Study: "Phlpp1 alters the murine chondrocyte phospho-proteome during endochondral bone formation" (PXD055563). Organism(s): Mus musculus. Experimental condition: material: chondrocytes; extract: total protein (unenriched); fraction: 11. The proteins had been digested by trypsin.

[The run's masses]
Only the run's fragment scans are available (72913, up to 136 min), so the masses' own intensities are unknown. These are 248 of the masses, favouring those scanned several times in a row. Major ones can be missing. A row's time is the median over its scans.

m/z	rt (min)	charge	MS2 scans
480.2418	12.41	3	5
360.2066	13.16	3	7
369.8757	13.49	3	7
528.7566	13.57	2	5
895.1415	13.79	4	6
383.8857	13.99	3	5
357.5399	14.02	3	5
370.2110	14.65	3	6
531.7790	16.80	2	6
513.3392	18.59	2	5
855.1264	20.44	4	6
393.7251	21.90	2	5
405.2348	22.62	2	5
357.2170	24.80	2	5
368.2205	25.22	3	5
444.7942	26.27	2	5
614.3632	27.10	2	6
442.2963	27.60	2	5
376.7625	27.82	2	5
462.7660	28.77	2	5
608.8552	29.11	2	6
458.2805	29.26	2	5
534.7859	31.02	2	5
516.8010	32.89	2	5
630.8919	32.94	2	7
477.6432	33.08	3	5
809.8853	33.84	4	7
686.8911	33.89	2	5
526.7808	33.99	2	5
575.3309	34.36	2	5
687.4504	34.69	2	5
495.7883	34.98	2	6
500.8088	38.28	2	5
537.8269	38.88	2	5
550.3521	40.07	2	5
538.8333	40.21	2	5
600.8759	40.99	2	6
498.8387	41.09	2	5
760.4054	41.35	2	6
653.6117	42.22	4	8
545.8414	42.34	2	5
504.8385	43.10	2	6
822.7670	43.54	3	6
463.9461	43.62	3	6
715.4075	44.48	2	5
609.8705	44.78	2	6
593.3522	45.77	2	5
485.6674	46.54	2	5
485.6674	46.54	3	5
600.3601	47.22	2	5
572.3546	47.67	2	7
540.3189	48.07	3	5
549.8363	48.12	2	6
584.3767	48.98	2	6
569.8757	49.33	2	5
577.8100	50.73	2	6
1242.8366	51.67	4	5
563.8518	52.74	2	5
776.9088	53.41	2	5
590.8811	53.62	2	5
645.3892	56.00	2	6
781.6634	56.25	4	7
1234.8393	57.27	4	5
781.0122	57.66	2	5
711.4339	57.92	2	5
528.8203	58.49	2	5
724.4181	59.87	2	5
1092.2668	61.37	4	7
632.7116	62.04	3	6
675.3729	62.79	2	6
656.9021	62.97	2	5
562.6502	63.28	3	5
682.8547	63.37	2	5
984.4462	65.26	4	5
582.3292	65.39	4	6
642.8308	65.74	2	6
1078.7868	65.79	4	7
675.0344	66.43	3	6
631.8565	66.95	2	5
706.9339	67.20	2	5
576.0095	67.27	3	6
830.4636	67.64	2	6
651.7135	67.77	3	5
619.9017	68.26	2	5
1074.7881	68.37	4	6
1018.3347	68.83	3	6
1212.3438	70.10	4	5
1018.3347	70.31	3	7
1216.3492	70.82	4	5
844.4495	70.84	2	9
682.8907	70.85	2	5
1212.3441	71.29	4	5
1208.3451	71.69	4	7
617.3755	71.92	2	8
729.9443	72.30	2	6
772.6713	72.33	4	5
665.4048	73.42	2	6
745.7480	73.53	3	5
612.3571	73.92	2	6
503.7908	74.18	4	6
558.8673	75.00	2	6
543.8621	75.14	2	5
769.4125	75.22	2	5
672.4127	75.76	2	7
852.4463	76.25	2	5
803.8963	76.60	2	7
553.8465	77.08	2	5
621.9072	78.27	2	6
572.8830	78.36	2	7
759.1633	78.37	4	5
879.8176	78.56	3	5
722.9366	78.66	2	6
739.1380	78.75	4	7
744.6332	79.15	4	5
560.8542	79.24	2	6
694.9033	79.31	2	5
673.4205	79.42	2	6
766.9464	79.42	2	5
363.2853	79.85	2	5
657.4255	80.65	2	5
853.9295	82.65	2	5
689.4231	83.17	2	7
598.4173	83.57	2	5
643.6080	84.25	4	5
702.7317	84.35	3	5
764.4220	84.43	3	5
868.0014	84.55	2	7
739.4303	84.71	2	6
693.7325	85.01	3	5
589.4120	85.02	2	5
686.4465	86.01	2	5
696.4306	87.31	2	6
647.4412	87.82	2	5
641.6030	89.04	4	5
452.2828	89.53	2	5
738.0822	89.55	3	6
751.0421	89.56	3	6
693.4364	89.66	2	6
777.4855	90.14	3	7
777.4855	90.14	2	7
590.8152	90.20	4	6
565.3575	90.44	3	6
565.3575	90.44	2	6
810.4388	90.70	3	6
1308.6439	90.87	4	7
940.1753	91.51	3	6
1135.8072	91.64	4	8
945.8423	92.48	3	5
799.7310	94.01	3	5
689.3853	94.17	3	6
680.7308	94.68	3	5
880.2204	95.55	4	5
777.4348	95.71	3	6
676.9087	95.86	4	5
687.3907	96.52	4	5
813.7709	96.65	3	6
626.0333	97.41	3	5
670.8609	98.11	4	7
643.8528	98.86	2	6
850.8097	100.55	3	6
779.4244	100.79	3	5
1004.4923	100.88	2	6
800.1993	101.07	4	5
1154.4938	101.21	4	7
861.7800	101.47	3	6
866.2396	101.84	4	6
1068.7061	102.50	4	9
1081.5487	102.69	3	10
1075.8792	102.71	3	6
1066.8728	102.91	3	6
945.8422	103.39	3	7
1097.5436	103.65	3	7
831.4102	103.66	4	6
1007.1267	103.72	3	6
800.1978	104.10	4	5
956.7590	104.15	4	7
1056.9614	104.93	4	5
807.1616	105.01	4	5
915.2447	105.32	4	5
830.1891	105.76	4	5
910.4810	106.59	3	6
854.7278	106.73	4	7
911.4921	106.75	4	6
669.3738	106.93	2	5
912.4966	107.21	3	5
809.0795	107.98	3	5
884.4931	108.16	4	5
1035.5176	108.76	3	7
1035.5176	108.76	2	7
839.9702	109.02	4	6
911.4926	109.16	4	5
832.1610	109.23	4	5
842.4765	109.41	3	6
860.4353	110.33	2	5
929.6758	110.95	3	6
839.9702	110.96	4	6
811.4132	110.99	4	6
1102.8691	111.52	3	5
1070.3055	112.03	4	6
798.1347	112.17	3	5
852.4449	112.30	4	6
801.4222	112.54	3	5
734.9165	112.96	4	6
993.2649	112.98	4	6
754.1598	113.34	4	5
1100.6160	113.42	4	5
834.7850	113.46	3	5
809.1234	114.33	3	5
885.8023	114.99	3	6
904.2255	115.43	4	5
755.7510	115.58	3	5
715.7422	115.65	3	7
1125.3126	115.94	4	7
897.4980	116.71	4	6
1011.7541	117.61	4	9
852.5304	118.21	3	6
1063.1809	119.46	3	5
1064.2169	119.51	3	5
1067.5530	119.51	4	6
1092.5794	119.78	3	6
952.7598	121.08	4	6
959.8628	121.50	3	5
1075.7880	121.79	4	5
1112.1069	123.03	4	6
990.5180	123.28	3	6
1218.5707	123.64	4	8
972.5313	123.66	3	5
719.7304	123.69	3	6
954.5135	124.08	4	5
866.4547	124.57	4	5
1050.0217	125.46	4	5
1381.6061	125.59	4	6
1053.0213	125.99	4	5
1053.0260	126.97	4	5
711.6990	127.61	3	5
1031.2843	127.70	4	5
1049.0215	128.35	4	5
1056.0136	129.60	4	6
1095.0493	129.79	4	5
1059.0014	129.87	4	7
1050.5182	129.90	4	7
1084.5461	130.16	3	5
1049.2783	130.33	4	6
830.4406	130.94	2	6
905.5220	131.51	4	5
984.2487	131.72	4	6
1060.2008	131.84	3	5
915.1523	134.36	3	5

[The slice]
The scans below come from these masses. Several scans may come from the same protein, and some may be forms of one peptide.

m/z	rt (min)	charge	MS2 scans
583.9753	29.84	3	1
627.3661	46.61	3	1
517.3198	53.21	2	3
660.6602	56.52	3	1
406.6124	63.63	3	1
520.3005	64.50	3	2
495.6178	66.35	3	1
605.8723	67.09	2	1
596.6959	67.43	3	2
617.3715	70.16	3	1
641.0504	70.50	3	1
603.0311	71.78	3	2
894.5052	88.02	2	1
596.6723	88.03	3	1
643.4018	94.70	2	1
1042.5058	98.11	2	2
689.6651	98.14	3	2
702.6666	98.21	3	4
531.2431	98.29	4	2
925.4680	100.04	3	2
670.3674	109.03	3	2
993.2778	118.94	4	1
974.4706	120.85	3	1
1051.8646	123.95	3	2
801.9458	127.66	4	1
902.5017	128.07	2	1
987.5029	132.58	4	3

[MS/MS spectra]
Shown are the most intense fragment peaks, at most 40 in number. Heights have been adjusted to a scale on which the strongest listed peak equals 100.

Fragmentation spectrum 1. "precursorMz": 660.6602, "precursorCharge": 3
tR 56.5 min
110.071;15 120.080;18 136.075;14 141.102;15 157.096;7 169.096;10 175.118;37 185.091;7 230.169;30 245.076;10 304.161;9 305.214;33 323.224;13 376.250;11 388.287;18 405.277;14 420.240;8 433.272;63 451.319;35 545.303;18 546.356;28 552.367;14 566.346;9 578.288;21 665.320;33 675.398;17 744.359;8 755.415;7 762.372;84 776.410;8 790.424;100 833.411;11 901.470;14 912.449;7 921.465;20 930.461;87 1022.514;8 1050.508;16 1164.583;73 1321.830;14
Call: (+304.21)-QIEDMEPAPSSSSAAR (0.99)
Protein: WD repeat-containing protein 70 (Wdr70, Q3TWF6)
Identified fragments: 790.42 is b4, 930.46 is y10, 762.37 is y8, 433.27 is b1, 175.12 is y1, 665.32 is y7, 305.21 is tag ion, 546.36 is b2, 578.29 is y6, 921.47 is b5, 675.40 is b3, 1050.51 is b6, 141.10 is int PA-CO, 405.28 is a1, 833.41 is y9, 169.10 is int PA, 245.08 is int ED, 1022.51 is a6, 744.36 is y8-H2O, 185.09 is int PS, 157.10 is int PS-CO, 912.45 is y10-H2O

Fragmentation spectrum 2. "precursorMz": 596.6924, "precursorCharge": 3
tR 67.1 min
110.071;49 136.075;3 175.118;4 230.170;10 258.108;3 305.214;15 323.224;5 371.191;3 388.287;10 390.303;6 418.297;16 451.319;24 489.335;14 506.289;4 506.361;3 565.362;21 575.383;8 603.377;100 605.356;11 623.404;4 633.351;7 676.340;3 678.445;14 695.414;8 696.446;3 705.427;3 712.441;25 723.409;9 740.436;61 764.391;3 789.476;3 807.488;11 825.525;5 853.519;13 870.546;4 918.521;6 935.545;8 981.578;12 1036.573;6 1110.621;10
Call: (+304.21)-IANHLQELNK(+304.21) (0.99)
Protein: BAG family molecular chaperone regulator 1 (Bag1, Q60739)
Identified fragments: 603.38 is b3, 740.44 is b4, 110.07 is imm(H), 712.44 is a4, 451.32 is y1, 565.36 is y2, 418.30 is b1, 305.21 is tag ion, 489.34 is b2, 678.45 is y3, 853.52 is b5, 981.58 is b6, 807.49 is y4, 1110.62 is b7, 723.41 is b4-NH3, 935.55 is y5, 575.38 is a3, 918.52 is y5-NH3, 390.30 is a1, 825.53 is a5, 371.19 is int LQE, 258.11 is int QE, 789.48 is y4-H2O

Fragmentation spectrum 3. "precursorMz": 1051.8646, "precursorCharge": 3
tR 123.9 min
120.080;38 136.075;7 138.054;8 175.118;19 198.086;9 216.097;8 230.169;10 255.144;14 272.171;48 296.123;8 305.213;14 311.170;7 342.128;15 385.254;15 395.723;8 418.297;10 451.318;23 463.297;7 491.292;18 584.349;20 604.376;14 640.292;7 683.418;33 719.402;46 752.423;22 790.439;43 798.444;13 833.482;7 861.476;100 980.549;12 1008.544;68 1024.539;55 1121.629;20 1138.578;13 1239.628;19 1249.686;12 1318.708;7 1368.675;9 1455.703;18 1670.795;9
Call: (+304.21)-WLDAAFLQSFSQSETNPEDVAQLPR (0.99)
Protein: Exostosin-like 1 (Extl1, Q9JKV7)
Identified fragments: 861.48 is b5, 1008.54 is b6, 1024.54 is y9, 272.17 is y2, 719.40 is b3, 790.44 is b4, 120.08 is imm(F), 683.42 is y6, 1121.63 is b7, 584.35 is y5, 1239.63 is y11, 175.12 is y1, 491.29 is b1, 1455.70 is y13, 385.25 is y3, 342.13 is int PED, 604.38 is b2, 255.14 is y2-NH3, 305.21 is tag ion, 798.44 is y7, 1138.58 is y10, 980.55 is a6, 1249.69 is b8, 1670.80 is y15, 198.09 is int QS-H2O, 1368.68 is y12, 216.10 is int QS, 833.48 is a5, 1318.71 is b9-H2O, 463.30 is a1, 640.29 is int PEDVAQ

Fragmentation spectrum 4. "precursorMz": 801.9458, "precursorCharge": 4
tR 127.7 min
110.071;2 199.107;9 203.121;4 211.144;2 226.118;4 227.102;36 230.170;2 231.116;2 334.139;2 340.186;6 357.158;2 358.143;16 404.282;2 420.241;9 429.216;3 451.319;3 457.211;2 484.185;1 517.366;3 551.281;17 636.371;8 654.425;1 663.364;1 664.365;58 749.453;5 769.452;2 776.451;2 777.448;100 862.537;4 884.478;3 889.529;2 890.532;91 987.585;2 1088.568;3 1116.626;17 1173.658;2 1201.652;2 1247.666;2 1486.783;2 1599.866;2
Call: (+304.21)-VIHDN(+0.98)FGIVEGLMTTVHAITATQK(+304.21) (0.90)
Protein: Glyceraldehyde-3-phosphate dehydrogenase (Gapdh, P16858)
Identified fragments: 1088.57 is b7, 884.48 is b5, 517.37 is b2, 451.32 is y1, 769.45 is b4, 1486.78 is b11, 404.28 is b1, 110.07 is imm(H), 1599.87 is b12, 1201.65 is b8, 1173.66 is a8, 654.43 is b3

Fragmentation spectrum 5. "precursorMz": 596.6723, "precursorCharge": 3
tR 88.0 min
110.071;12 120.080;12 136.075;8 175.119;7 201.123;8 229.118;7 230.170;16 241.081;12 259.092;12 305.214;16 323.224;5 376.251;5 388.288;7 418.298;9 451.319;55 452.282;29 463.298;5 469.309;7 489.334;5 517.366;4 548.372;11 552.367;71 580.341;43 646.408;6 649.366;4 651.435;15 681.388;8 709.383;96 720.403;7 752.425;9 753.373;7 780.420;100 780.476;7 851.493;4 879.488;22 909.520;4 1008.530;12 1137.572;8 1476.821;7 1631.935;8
Call: (+304.21)-FQEAVEEVTK(+304.21) (0.99)
Protein: Endoplasmic reticulum mannosyl-oligosaccharide 1,2-alpha-mannosidase (Man1b1, A2AJ15)
Identified fragments: 780.42 is b4, 709.38 is b3, 552.37 is y2, 451.32 is y1, 580.34 is b2, 452.28 is b1, 879.49 is b5, 305.21 is tag ion, 651.44 is y3, 241.08 is int EE-H2O, 259.09 is int EE, 1008.53 is b6, 120.08 is imm(F), 752.43 is a4, 681.39 is a3, 1137.57 is b7, 201.12 is int VT, 229.12 is int VE, 780.48 is y4, 909.52 is y5, 851.49 is a5

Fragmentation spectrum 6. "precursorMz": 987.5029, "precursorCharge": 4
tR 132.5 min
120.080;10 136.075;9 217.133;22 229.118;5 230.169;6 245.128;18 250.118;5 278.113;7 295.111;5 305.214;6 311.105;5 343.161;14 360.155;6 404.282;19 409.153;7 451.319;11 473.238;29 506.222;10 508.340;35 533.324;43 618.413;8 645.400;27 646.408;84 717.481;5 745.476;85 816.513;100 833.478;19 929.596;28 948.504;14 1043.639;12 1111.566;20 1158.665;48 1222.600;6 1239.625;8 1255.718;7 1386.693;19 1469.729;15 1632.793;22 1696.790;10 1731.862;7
Call: (+304.21)-VEIVAINDPFIDLNYMVYM(+15.99)FQYDSTHGK(+304.21) (0.65); or (+304.21)-VEIVAINDPFIDLNYM(+15.99)VYMFQYDSTHGK(+304.21) (0.35)
The fragments leave the site open.
Protein: Glyceraldehyde-3-phosphate dehydrogenase (Gapdh, P16858)
Identified fragments for the leading candidate: 816.51 is b5, 745.48 is b4, 646.41 is b3, 1158.67 is b8, 533.32 is b2, 508.34 is y2, 473.24 is int DPFI, 929.60 is b6, 645.40 is y3, 1632.79 is y11-CH4SO, 217.13 is int PF-CO, 1111.57 is y7, 1386.69 is y9, 404.28 is b1, 833.48 is y5, 245.13 is int PF, 1469.73 is y10-CH4SO, 948.50 is y6, 343.16 is int IND, 1043.64 is b7, 451.32 is y1, 1696.79 is y11, 120.08 is imm(F), 506.22 is int DLNY, 136.08 is imm(Y), 1239.63 is y8, 618.41 is a3, 1255.72 is b9, 1731.86 is y12-CH4SO, 278.11 is int NY, 409.15 is int NYM, 305.21 is tag ion, 1222.60 is y8-NH3, 360.16 is int DPF, 717.48 is a4, 295.11 is int YM, 229.12 is int ID, 311.11 is int YM(+15.99), 250.12 is int NY-CO

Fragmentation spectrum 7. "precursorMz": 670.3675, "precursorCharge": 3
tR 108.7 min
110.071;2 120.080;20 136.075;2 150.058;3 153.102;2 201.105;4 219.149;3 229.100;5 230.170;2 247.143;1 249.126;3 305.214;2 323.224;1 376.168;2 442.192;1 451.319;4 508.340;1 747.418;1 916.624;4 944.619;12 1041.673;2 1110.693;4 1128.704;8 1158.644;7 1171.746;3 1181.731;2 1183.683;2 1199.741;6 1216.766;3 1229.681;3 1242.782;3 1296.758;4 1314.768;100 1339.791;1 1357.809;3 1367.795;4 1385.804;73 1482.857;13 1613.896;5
Call: (+304.21)-RVIISAPSADAPMFVM (0.99)
Protein: Glyceraldehyde-3-phosphate dehydrogenase (Gapdh, P16858)
Identified fragments: 1314.77 is b10, 1385.80 is b11, 120.08 is imm(F), 1482.86 is b12, 944.62 is b6, 1128.70 is b8, 1199.74 is b9, 1613.90 is b13, 229.10 is int PM, 1296.76 is b10-H2O, 1110.69 is b8-H2O, 916.62 is a6, 201.11 is int PM-CO, 1367.80 is b11-H2O, 219.15 is int FV-CO, 1357.81 is a11, 249.13 is y2, 150.06 is y1, 1171.75 is a9, 376.17 is int PMF, 305.21 is tag ion, 1041.67 is b7, 1181.73 is b9-H2O, 442.19 is int PSADA, 247.14 is int FV

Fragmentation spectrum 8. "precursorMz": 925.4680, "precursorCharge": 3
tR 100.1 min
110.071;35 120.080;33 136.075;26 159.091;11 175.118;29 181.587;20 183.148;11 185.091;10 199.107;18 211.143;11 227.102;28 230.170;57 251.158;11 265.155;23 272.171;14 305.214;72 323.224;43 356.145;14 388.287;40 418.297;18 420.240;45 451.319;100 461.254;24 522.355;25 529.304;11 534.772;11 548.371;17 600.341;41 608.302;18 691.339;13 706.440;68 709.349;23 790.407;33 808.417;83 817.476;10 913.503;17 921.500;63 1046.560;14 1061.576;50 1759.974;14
Call: (+304.21)-N(+0.98)GMTVLM(+15.99)MGSADALPEEPSAK(+304.21) (0.80); or (+304.21)-N(+0.98)GMTVLMM(+15.99)GSADALPEEPSAK(+304.21) (0.10)
The fragments leave the site open.
Protein: Ubiquitin carboxyl-terminal hydrolase 14 (Usp14, Q9JMA1)
Identified fragments for the leading candidate: 451.32 is y1, 808.42 is b5, 305.21 is tag ion, 706.44 is y4, 921.50 is b6, 1061.58 is y7, 420.24 is b1, 790.41 is b5-H2O, 227.10 is int PE, 522.36 is y2, 709.35 is b4, 608.30 is b3, 199.11 is int PE-CO, 356.15 is int PEE, 691.34 is b4-H2O, 211.14 is int LP, 183.15 is int LP-CO, 185.09 is int PS, 817.48 is y5-H2O

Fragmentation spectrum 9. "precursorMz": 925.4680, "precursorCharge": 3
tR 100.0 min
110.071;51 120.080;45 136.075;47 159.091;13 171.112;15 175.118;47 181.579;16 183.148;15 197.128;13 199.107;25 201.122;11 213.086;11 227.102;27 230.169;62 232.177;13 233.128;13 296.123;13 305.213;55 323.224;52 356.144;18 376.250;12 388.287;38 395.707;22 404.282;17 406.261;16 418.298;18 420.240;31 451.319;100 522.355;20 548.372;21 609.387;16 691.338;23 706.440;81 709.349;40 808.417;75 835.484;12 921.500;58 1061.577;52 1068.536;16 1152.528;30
Call: (+304.21)-N(+0.98)GMTVLM(+15.99)MGSADALPEEPSAK(+304.21) (0.95)
Protein: Ubiquitin carboxyl-terminal hydrolase 14 (Usp14, Q9JMA1)
Identified fragments: 451.32 is y1, 706.44 is y4, 808.42 is b5, 921.50 is b6, 305.21 is tag ion, 1061.58 is y7, 709.35 is b4, 420.24 is b1, 227.10 is int PE, 199.11 is int PE-CO, 691.34 is b4-H2O, 522.36 is y2, 356.14 is int PEE, 609.39 is y3, 1068.54 is b7, 835.48 is y5, 201.12 is int TV

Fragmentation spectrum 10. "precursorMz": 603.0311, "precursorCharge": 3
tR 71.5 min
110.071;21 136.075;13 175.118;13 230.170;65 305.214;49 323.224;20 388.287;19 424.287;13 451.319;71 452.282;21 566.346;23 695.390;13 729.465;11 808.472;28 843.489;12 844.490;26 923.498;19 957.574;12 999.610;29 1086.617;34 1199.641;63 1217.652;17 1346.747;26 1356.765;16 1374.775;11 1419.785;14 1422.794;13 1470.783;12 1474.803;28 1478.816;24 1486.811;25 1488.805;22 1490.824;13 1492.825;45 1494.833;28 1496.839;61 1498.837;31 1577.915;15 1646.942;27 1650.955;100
Call: (+304.21)-FK(+304.21)DLEDK(+304.21) (0.99)
Protein: Ubiquitin carboxyl-terminal hydrolase 14 (Usp14, Q9JMA1)
Identified fragments: 451.32 is y1, 305.21 is tag ion, 999.61 is b3, 808.47 is y4, 566.35 is y2, 452.28 is b1, 923.50 is y5, 1356.77 is b6, 695.39 is y3, 424.29 is a1

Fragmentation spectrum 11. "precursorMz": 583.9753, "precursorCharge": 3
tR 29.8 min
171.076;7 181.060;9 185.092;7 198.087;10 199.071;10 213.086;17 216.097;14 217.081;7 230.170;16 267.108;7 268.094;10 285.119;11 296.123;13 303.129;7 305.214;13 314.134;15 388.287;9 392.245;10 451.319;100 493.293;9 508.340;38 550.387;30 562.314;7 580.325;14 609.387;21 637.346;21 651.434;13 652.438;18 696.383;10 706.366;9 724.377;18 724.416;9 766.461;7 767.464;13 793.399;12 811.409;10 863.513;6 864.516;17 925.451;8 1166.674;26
Call: (+304.21)-STSGSSNTDTGK(+304.21) (0.99)
Protein: Non-selective voltage-gated ion channel VDAC2 (Vdac2, Q60930)
Identified fragments: 451.32 is y1, 508.34 is y2, 637.35 is b4, 609.39 is y3, 724.38 is b5, 216.10 is int NT, 580.33 is b3, 305.21 is tag ion, 793.40 is b6-H2O, 285.12 is int SNT-H2O, 198.09 is int NT-H2O, 811.41 is b6, 199.07 is int TD-H2O, 696.38 is a5, 392.25 is b1, 493.29 is b2, 706.37 is b5-H2O, 724.42 is y4, 925.45 is b7, 562.31 is b3-H2O, 303.13 is int SNT, 217.08 is int TD

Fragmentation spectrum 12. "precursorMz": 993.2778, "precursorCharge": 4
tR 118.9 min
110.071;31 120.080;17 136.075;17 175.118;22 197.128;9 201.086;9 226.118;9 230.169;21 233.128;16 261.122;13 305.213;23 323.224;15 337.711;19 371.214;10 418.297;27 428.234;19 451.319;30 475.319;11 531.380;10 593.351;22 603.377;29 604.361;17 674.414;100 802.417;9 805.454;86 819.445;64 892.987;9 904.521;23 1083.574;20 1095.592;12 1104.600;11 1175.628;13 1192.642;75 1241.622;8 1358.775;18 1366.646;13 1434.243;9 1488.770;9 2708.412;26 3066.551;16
Call: (+304.21)-LGQAMVAEASPSSDIFRPGFDLALPYLPEAHPLR (0.45); or (+304.21)-LGQAMVAEASPSSDIFRPGFDIALPYLPEAHPLR (0.45)
Leucine and isoleucine cannot be told apart here.
Protein: Exostosin-like 1 (Extl1, Q9JKV7)
Identified fragments for the leading candidate: 674.41 is b4, 805.45 is b5, 1192.64 is y10, 819.45 is y7, 110.07 is imm(H), 603.38 is b3, 418.30 is b1, 2708.41 is y24, 305.21 is tag ion, 904.52 is b6, 175.12 is y1, 593.35 is y5, 120.08 is imm(F), 136.08 is imm(Y), 3066.55 is y28, 233.13 is int PY-CO, 1175.63 is b9, 261.12 is int PY, 1095.59 is y9, 1104.60 is b8, 475.32 is b2, 802.42 is y7-NH3, 201.09 is int AE

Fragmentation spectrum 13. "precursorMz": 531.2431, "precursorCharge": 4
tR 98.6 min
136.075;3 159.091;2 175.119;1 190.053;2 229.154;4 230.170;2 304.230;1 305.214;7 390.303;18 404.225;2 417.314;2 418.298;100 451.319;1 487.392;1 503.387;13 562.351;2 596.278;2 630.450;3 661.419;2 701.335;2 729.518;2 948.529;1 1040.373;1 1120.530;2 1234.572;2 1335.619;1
Call: (+304.21)-LISWYDNEYGYSNR with a calcium ion in place of two protons (+37.947 Da) (unlocalised) (0.40)
Protein: Glyceraldehyde-3-phosphate dehydrogenase (Gapdh, P16858), if the peptide is right
Identified fragments: 418.30 is b1, 390.30 is a1, 503.39 is a2, 305.21 is tag ion, 136.08 is imm(Y), 1120.53 is b6, 159.09 is imm(W), 596.28 is y5, 1234.57 is b7, 175.12 is y1

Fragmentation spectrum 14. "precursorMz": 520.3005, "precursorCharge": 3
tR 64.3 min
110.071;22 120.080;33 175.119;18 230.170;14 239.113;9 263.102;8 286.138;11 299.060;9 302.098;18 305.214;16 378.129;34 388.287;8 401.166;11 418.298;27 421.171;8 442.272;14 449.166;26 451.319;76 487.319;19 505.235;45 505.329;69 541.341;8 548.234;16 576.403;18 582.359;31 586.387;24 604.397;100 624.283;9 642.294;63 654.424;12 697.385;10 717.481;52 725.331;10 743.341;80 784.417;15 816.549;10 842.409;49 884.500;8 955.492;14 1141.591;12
Call: (+304.21)-LSVIVTHSNER (0.99)
Protein: BAG family molecular chaperone regulator 1 (Bag1, Q60739)
Identified fragments: 604.40 is b3, 743.34 is y6, 505.33 is b2, 642.29 is y5, 717.48 is b4, 842.41 is y7, 505.24 is y4, 418.30 is b1, 586.39 is b3-H2O, 110.07 is imm(H), 487.32 is b2-H2O, 576.40 is a3, 175.12 is y1, 305.21 is tag ion, 955.49 is y8, 1141.59 is y10, 816.55 is b5, 725.33 is y6-H2O, 239.11 is int TH, 624.28 is y5-H2O

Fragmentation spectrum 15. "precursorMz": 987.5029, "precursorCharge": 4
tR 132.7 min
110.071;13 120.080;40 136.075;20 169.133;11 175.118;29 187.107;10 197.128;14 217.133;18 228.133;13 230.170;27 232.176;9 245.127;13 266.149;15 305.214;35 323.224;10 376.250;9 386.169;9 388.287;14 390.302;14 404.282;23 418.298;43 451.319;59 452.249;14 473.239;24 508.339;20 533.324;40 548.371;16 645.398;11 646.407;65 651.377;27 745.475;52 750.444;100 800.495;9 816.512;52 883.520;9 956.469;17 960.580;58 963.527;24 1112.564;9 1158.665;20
Call: (+304.21)-VEIVAINDPFIDLNYMVYM(+15.99)FQYDSTHGK(+304.21) (0.50); or (+304.21)-VEIVAINDPFIDLNYM(+15.99)VYMFQYDSTHGK(+304.21) (0.40)
The fragments leave the site open.
Protein: Glyceraldehyde-3-phosphate dehydrogenase (Gapdh, P16858)
Identified fragments for the leading candidate: 646.41 is b3, 451.32 is y1, 816.51 is b5, 745.48 is b4, 533.32 is b2, 120.08 is imm(F), 305.21 is tag ion, 473.24 is int DPFI, 404.28 is b1, 136.08 is imm(Y), 508.34 is y2, 1158.67 is b8, 217.13 is int PF-CO, 110.07 is imm(H), 245.13 is int PF, 228.13 is int IN, 645.40 is y3

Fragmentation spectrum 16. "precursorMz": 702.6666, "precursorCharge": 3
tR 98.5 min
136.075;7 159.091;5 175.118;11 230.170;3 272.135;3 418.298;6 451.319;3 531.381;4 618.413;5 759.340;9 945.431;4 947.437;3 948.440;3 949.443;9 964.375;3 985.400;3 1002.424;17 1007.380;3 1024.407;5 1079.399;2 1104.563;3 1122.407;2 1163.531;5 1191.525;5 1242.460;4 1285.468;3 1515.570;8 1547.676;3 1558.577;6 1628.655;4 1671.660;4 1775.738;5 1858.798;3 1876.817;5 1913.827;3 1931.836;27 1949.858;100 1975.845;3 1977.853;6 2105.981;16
Call: (+304.21)-LISWYDNEYGYSNR + a sodium ion in place of a proton (+21.982 Da) (site open) (0.40)
Protein: Glyceraldehyde-3-phosphate dehydrogenase (Gapdh, P16858), if the peptide is right
Identified fragments: 1002.42 is y8, 2105.98 is prec, 175.12 is y1, 759.34 is y6, 136.08 is imm(Y), 1558.58 is y12-NH3, 418.30 is b1, 159.09 is imm(W), 618.41 is b3, 1671.66 is y13-NH3, 531.38 is b2, 1104.56 is b6, 1285.47 is y10-NH3, 272.14 is y2-NH3, 985.40 is y8-NH3, 1122.41 is y9-NH3

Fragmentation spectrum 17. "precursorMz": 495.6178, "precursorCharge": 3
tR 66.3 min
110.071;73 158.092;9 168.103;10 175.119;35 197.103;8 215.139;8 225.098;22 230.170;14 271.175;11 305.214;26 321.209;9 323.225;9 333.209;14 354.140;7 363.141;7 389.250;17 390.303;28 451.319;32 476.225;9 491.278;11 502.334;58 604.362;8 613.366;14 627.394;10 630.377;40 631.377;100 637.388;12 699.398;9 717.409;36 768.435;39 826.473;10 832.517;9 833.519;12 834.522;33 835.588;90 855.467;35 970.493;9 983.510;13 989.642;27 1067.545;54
Call: (+304.21)-IPDSHEITLR (0.99)
Protein: WD repeat-containing protein 70 (Wdr70, Q3TWF6)
Identified fragments: 631.38 is y5, 110.07 is imm(H), 502.33 is y4, 1067.55 is y9, 630.38 is b3, 768.44 is y6, 717.41 is b4, 855.47 is y7, 175.12 is y1, 390.30 is a1, 305.21 is tag ion, 225.10 is int SH, 389.25 is y3, 613.37 is y5-H2O, 983.51 is b6, 271.18 is y2-NH3, 970.49 is y8, 158.09 is y1-NH3, 699.40 is b4-H2O, 197.10 is int SH-CO, 215.14 is int IT, 354.14 is int SHE

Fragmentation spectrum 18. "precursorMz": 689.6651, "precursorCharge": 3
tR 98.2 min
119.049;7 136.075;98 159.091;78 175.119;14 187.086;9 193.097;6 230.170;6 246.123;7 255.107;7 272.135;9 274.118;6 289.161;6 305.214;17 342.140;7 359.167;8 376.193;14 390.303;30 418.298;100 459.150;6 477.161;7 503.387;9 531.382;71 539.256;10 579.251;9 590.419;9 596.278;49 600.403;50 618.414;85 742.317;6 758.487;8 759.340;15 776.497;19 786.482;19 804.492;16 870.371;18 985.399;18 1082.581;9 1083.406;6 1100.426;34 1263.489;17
Call: (+304.21)-LISWYDN(-17.03)EYGYSNR (0.75)
Protein: Glyceraldehyde-3-phosphate dehydrogenase (Gapdh, P16858), if the peptide is right
Identified fragments: 418.30 is b1, 136.08 is imm(Y), 618.41 is b3, 159.09 is imm(W), 531.38 is b2, 600.40 is b3-H2O, 596.28 is y5, 1100.43 is y9, 390.30 is a1, 786.48 is b4-H2O, 776.50 is a4, 985.40 is y8, 870.37 is y7-H2O, 305.21 is tag ion, 1263.49 is y10, 804.49 is b4, 759.34 is y6, 175.12 is y1, 376.19 is y3, 539.26 is y4, 1082.58 is b6, 590.42 is a3, 579.25 is y5-NH3, 272.14 is y2-NH3, 503.39 is a2, 359.17 is y3-NH3, 246.12 is int SW-CO, 742.32 is y6-NH3, 274.12 is int SW, 1083.41 is y9-NH3, 289.16 is y2

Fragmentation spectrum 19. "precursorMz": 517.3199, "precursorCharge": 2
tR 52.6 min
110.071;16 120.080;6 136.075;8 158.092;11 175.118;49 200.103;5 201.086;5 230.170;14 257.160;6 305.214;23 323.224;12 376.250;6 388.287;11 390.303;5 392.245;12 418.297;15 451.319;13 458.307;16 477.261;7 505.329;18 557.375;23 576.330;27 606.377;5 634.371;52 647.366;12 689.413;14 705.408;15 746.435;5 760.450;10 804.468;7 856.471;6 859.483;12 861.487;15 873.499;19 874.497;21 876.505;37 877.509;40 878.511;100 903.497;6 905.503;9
Call: (+304.21)-AAELAVR (0.85); or (+304.21)-GDVAVIR (0.05)
More than one sequence is compatible with the scan.
Protein: DnaJ homolog subfamily C member 17 (Dnajc17, Q91WT4)
Identified fragments for the leading candidate: 175.12 is y1, 576.33 is b3, 305.21 is tag ion, 458.31 is y4, 689.41 is b4, 158.09 is y1-NH3, 760.45 is b5, 376.25 is b1, 257.16 is y2-NH3

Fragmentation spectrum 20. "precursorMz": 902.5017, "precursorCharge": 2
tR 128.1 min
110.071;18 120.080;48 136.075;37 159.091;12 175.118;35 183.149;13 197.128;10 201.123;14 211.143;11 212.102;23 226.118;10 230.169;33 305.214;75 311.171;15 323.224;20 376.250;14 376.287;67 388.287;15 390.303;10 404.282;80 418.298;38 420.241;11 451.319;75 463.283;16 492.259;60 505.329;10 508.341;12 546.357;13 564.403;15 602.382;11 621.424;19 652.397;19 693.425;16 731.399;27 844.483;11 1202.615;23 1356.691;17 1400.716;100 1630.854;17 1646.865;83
Call: (+304.21)-VPTPNVSVVDLTCR (0.70)
Protein: Glyceraldehyde-3-phosphate dehydrogenase (Gapdh, P16858) (or a close relative), if the peptide is right
Identified fragments: 1400.72 is y13, 404.28 is b1, 305.21 is tag ion, 376.29 is a1, 492.26 is y4, 175.12 is y1, 1202.62 is y11, 311.17 is int PNV, 602.38 is b3

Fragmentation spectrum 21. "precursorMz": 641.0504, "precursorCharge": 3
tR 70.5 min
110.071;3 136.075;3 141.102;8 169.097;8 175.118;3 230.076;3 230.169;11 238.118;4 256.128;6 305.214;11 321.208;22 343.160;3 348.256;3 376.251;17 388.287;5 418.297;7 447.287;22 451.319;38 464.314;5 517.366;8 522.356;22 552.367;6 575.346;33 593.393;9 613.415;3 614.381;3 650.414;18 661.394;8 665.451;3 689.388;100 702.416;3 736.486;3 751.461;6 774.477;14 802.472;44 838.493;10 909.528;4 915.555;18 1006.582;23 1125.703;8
Call: (+304.21)-AAQNIIPASTGAAK(+304.21) (0.99)
Protein: Glyceraldehyde-3-phosphate dehydrogenase (Gapdh, P16858)
Identified fragments: 689.39 is b4, 802.47 is b5, 451.32 is y1, 575.35 is b3, 1006.58 is y8, 522.36 is y2, 447.29 is b2, 650.41 is y4, 915.56 is b6, 376.25 is b1, 774.48 is a5, 305.21 is tag ion, 838.49 is y6, 593.39 is y3, 169.10 is int PA, 141.10 is int PA-CO, 661.39 is a4, 751.46 is y5, 256.13 is int PAS, 238.12 is int PAS-H2O, 909.53 is y7, 348.26 is a1

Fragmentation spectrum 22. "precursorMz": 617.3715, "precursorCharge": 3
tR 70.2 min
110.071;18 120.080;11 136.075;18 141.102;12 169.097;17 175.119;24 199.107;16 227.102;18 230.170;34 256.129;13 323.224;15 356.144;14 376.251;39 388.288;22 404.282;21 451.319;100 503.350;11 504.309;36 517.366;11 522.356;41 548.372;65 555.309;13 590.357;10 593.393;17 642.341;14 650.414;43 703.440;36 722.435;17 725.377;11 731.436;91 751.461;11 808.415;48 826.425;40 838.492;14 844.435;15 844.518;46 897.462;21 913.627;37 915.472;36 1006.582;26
Relative to scan 21, this peptide measures about 71.04 Da lighter. Shared peaks include scan 21's b1, y1, y2, y3, y4, y5, y6 and y8. Moved by the same mass: scan 21's b3 to 504.31 (b2 here), b5 to 731.44 (b4 here), b6 to 844.52 (b5 here).
Call: (+304.21)-AQNIIPASTGAAK(+304.21) (0.99)
Protein: Glyceraldehyde-3-phosphate dehydrogenase (Gapdh, P16858)
Identified fragments: 451.32 is y1, 731.44 is b4, 844.52 is b5, 650.41 is y4, 522.36 is y2, 376.25 is b1, 504.31 is b2, 703.44 is a4, 1006.58 is y8, 169.10 is int PA, 593.39 is y3, 838.49 is y6, 256.13 is int PAS, 141.10 is int PA-CO, 751.46 is y5, 590.36 is a3

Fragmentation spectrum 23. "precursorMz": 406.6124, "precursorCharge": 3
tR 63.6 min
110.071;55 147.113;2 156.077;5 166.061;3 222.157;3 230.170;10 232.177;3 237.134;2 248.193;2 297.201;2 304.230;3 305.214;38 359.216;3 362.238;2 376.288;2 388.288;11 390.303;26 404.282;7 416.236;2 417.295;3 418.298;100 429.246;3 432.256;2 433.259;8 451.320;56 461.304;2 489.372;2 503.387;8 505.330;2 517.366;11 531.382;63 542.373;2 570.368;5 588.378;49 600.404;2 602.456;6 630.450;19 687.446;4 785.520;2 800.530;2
Call: no reliable match

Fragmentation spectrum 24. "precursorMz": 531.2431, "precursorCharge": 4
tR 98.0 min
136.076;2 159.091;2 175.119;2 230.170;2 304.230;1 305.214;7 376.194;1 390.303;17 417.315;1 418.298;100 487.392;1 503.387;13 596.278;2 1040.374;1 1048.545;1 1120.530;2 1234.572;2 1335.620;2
Call: (+304.21)-LISWYDNEYGYSNR and a calcium ion in place of two protons (+37.947 Da), position not fixed by the fragments (0.40)
Protein: Glyceraldehyde-3-phosphate dehydrogenase (Gapdh, P16858), if the peptide is right
Identified fragments: 418.30 is b1, 390.30 is a1, 503.39 is a2, 305.21 is tag ion, 1120.53 is b6, 159.09 is imm(W), 596.28 is y5, 136.08 is imm(Y), 1234.57 is b7, 175.12 is y1, 376.19 is y3

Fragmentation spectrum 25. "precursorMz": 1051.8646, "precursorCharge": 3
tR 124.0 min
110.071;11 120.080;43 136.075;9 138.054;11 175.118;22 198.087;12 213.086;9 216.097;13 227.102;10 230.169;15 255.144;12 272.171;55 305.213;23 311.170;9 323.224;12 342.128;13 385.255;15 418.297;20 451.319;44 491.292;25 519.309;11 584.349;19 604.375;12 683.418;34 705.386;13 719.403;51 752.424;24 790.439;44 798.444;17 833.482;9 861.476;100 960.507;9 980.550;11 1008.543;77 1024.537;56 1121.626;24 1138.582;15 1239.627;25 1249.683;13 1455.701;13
The same precursor as scan 3 and at about the same time. Recurring here: scan 3's y3, y5, y6, y7, y9, y10, y11 and y13.
Call: (+304.21)-WLDAAFLQSFSQSETNPEDVAQLPR (0.99)
Protein: Exostosin-like 1 (Extl1, Q9JKV7)
Identified fragments: 861.48 is b5, 1008.54 is b6, 1024.54 is y9, 272.17 is y2, 719.40 is b3, 790.44 is b4, 120.08 is imm(F), 683.42 is y6, 491.29 is b1, 1239.63 is y11, 1121.63 is b7, 305.21 is tag ion, 175.12 is y1, 584.35 is y5, 798.44 is y7, 1138.58 is y10, 385.26 is y3, 216.10 is int QS, 1249.68 is b8, 342.13 is int PED, 1455.70 is y13, 604.38 is b2, 255.14 is y2-NH3, 198.09 is int QS-H2O, 980.55 is a6, 227.10 is int PE, 833.48 is a5

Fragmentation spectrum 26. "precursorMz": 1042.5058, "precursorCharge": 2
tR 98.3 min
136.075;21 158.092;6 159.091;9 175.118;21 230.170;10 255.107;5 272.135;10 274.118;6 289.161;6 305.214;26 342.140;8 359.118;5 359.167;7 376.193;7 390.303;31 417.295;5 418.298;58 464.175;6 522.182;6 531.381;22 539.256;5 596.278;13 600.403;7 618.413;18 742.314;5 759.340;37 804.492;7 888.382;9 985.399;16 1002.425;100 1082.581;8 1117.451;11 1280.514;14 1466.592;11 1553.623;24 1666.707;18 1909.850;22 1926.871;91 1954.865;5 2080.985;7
Call: (+304.21)-LISWYDNEYGYSNR (0.99)
Protein: Glyceraldehyde-3-phosphate dehydrogenase (Gapdh, P16858)
Identified fragments: 1002.43 is y8, 418.30 is b1, 759.34 is y6, 390.30 is a1, 305.21 is tag ion, 1553.62 is y12, 531.38 is b2, 136.08 is imm(Y), 175.12 is y1, 1666.71 is y13, 618.41 is b3, 985.40 is y8-NH3, 1280.51 is y10, 596.28 is y5, 1117.45 is y9, 1466.59 is y11, 272.14 is y2-NH3, 888.38 is y7, 159.09 is imm(W), 1082.58 is b6, 359.17 is y3-NH3, 600.40 is b3-H2O, 376.19 is y3, 804.49 is b4, 274.12 is int SW, 464.18 is int NEYG, 158.09 is y1-NH3, 522.18 is int YDNE, 289.16 is y2, 742.31 is y6-NH3, 359.12 is int DNE, 539.26 is y4

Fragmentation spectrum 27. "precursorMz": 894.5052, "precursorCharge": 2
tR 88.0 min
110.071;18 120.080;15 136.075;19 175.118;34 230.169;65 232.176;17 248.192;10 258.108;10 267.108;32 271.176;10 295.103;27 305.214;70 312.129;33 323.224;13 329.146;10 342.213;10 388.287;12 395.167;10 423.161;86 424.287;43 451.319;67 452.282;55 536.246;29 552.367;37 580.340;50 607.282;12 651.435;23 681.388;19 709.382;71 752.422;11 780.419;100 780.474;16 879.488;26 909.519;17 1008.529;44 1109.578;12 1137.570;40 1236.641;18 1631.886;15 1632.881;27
Same neutral mass as scan 5, at another charge and at about the same time. The peaks in common include that scan's b5, b6, b7, y1, y2, y3, y4 and y5.
Call: (+304.21)-FQEAVEEVTK(+304.21) (0.99)
Protein: Endoplasmic reticulum mannosyl-oligosaccharide 1,2-alpha-mannosidase (Man1b1, A2AJ15)
Identified fragments: 780.42 is b4, 709.38 is b3, 305.21 is tag ion, 451.32 is y1, 452.28 is b1, 580.34 is b2, 1008.53 is b6, 424.29 is a1, 1137.57 is b7, 552.37 is y2, 879.49 is b5, 651.44 is y3, 681.39 is a3, 1236.64 is b8, 909.52 is y5, 780.47 is y4, 120.08 is imm(F), 1109.58 is a7, 752.42 is a4, 258.11 is int QE, 329.15 is int QEA

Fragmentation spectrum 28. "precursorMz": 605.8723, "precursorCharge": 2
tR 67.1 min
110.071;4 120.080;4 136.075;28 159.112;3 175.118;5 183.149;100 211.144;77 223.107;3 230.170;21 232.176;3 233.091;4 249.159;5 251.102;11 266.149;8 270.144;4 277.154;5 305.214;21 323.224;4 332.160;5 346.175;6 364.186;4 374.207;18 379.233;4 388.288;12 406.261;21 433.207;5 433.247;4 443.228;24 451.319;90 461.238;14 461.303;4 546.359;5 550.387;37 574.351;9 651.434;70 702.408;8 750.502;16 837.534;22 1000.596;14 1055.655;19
Call: PLYSVTVK(+304.21) (0.99)
Protein: Ubiquitin carboxyl-terminal hydrolase 14 (Usp14, Q9JMA1)
Identified fragments: 183.15 is a2, 451.32 is y1, 211.14 is b2, 651.43 is y3, 550.39 is y2, 136.08 is imm(Y), 443.23 is b4-H2O, 837.53 is y5, 305.21 is tag ion, 374.21 is b3, 750.50 is y4, 461.24 is b4, 1000.60 is y6, 251.10 is int YS, 346.18 is int LYS-H2O, 249.16 is int LY-CO, 277.15 is int LY, 433.25 is a4, 364.19 is int LYS, 233.09 is int YS-H2O, 223.11 is int YS-CO

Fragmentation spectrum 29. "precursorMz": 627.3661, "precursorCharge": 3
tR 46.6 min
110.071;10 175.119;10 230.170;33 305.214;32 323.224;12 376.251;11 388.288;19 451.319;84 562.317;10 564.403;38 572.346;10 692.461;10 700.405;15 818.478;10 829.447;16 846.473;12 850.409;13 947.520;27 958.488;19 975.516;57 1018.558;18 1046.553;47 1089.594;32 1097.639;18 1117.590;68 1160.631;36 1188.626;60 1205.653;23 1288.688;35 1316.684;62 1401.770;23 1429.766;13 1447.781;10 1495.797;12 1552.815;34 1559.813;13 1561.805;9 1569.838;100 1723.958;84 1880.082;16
Call: (+304.21)-RQQEEAAAQLK(+304.21) (0.99)
Protein: Regulator of nonsense transcripts 2 (Upf2, A2AT37)
Identified fragments: 451.32 is y1, 1117.59 is b7, 1316.68 is b9, 1188.63 is b8, 975.52 is b5, 1046.55 is b6, 564.40 is y2, 1160.63 is a8, 1288.69 is a9, 1089.59 is a7, 305.21 is tag ion, 947.52 is a5, 1401.77 is y10-H2O, 958.49 is b5-NH3, 1018.56 is a6, 829.45 is b4-NH3, 1880.08 is prec, 700.41 is b3-NH3, 1429.77 is b10, 846.47 is b4, 818.48 is a4, 572.35 is b2-NH3, 692.46 is y3

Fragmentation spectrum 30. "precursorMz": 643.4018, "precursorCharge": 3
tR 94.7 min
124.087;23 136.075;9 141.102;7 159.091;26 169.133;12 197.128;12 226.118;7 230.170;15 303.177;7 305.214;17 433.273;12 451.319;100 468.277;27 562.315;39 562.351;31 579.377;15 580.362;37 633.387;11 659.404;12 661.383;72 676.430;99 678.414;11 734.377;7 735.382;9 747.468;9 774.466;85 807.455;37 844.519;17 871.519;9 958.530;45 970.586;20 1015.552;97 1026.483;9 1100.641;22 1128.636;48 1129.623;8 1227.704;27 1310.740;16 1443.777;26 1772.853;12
Call: (+304.21)-QEVLPVLPAPQK(+304.21) at M+1 (0.99)
Protein: Endoplasmic reticulum mannosyl-oligosaccharide 1,2-alpha-mannosidase (Man1b1, A2AJ15)
Identified fragments: 451.32 is y1, 676.43 is y3, 774.47 is b4, 661.38 is b3, 562.32 is b2, 562.35 is y2-NH3, 970.59 is b6, 844.52 is y5, 305.21 is tag ion, 579.38 is y2, 197.13 is int PV, 169.13 is int PV-CO, 659.40 is y3-NH3, 433.27 is b1, 633.39 is a3, 747.47 is y4, 871.52 is b5, 226.12 is int PQ

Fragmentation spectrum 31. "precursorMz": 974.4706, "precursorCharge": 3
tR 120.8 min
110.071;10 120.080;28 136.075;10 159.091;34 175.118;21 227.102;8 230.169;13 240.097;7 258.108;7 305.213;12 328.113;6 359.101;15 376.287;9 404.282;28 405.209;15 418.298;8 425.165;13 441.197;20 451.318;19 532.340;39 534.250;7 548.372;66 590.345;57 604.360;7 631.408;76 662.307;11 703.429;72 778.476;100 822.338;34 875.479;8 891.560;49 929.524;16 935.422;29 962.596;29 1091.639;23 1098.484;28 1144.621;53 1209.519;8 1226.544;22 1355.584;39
Call: (+304.21)-VQVFLAEC(+57.02)DTVEQYIC(+57.02)QETER (0.99)
Protein: BAG family molecular chaperone regulator 1 (Bag1, Q60739)
Identified fragments: 778.48 is b4, 631.41 is b3, 891.56 is b5, 532.34 is b2, 1355.58 is y10, 822.34 is y6, 962.60 is b6, 935.42 is y7, 404.28 is b1, 120.08 is imm(F), 1098.48 is y8, 1091.64 is b7, 1226.54 is y9, 175.12 is y1, 405.21 is y3, 305.21 is tag ion, 662.31 is y5, 136.08 is imm(Y), 376.29 is a1, 1209.52 is y9-NH3, 240.10 is int EQ-H2O, 258.11 is int EQ, 534.25 is y4
Further peaks fit a co-eluting peptide: (+304.21)-GLDIPEVDWIVQYDPPDDPK(+304.21), 3+, precursor 973.85. Ions: 451.32 is y1, 548.37 is y2, 590.35 is b3, 703.43 is b4, 875.48 is y5, 929.52 is b6

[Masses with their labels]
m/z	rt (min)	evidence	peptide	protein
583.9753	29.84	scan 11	(+304.21)-STSGSSNTDTGK(+304.21)	Vdac2
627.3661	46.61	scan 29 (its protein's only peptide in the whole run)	(+304.21)-RQQEEAAAQLK(+304.21)	Upf2 (rests on one peptide)
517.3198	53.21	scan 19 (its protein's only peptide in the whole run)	(+304.21)-AAELAVR	Dnajc17 (rests on one peptide)
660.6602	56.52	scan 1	(+304.21)-QIEDMEPAPSSSSAAR	Wdr70
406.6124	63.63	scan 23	unlabelled	-
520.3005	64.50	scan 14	(+304.21)-LSVIVTHSNER	Bag1
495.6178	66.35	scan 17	(+304.21)-IPDSHEITLR	Wdr70
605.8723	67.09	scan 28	PLYSVTVK(+304.21)	Usp14
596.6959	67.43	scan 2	(+304.21)-IANHLQELNK(+304.21)	Bag1
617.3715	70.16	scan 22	(+304.21)-AQNIIPASTGAAK(+304.21)	Gapdh
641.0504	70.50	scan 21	(+304.21)-AAQNIIPASTGAAK(+304.21)	Gapdh
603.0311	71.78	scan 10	(+304.21)-FK(+304.21)DLEDK(+304.21)	Usp14
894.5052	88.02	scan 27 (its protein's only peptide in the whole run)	(+304.21)-FQEAVEEVTK(+304.21)	Man1b1 (rests on one peptide)
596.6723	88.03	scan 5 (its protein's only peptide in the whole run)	(+304.21)-FQEAVEEVTK(+304.21)	Man1b1 (rests on one peptide)
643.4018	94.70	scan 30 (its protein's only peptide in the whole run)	(+304.21)-QEVLPVLPAPQK(+304.21) at M+1	Man1b1 (rests on one peptide)
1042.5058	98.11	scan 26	(+304.21)-LISWYDNEYGYSNR	Gapdh
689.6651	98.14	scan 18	(+304.21)-LISWYDN(-17.03)EYGYSNR (uncertain)	Gapdh, if the peptide is right
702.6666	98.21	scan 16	(+304.21)-LISWYDNEYGYSNR, carrying a sodium ion in place of a proton (+21.982 Da) at an undetermined site (only a guess)	Gapdh, if the peptide is right
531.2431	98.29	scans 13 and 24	(+304.21)-LISWYDNEYGYSNR plus a calcium ion in place of two protons (+37.947 Da), site not determined (only a guess)	Gapdh, if the peptide is right
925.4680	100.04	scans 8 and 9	(+304.21)-N(+0.98)GMTVLM(+15.99)MGSADALPEEPSAK(+304.21)	Usp14
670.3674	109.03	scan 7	(+304.21)-RVIISAPSADAPMFVM	Gapdh
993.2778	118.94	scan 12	(+304.21)-LGQAMVAEASPSSDIFRPGFDLALPYLPEAHPLR (I or L uncertain)	Extl1
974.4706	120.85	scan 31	(+304.21)-VQVFLAEC(+57.02)DTVEQYIC(+57.02)QETER	Bag1
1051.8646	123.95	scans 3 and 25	(+304.21)-WLDAAFLQSFSQSETNPEDVAQLPR	Extl1
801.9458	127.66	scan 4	(+304.21)-VIHDN(+0.98)FGIVEGLMTTVHAITATQK(+304.21)	Gapdh
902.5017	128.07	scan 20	(+304.21)-VPTPNVSVVDLTCR (uncertain)	Gapdh (or a close relative), if the peptide is right
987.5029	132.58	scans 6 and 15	(+304.21)-VEIVAINDPFIDLNYMVYM(+15.99)FQYDSTHGK(+304.21) (site uncertain)	Gapdh

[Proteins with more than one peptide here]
- Scans 1 and 17: 2 peptides of WD repeat-containing protein 70 (Wdr70, Q3TWF6). These scans cover residues 76-91 and 173-182 of its 657 residues.
- Scans 2, 14 and 31: 3 peptides of BAG family molecular chaperone regulator 1 (Bag1, Q60739). These scans cover residues 154-164, 253-262 and 325-345 of its 355 residues.
- Scans 3, 12 and 25: 2 peptides of Exostosin-like 1 (Extl1, Q9JKV7). These scans cover residues 46-70 and 169-202 of its 669 residues.
- Scans 4, 6, 7, 15, 21, 22 and 26: 6 peptides of Glyceraldehyde-3-phosphate dehydrogenase (Gapdh, P16858). These scans cover residues 26-53, 116-131, 161-184, 200-213 and 308-321 of its 333 residues. Scans 13, 16, 18, 20 and 24 may belong here too.
- Scans 5, 27 and 30: 2 peptides of Endoplasmic reticulum mannosyl-oligosaccharide 1,2-alpha-mannosidase (Man1b1, A2AJ15). These scans cover residues 89-100 and 376-385 of its 658 residues.
- Scans 8, 9, 10 and 28: 3 peptides of Ubiquitin carboxyl-terminal hydrolase 14 (Usp14, Q9JMA1). These scans cover residues 2-9, 65-85 and 374-380 of its 493 residues.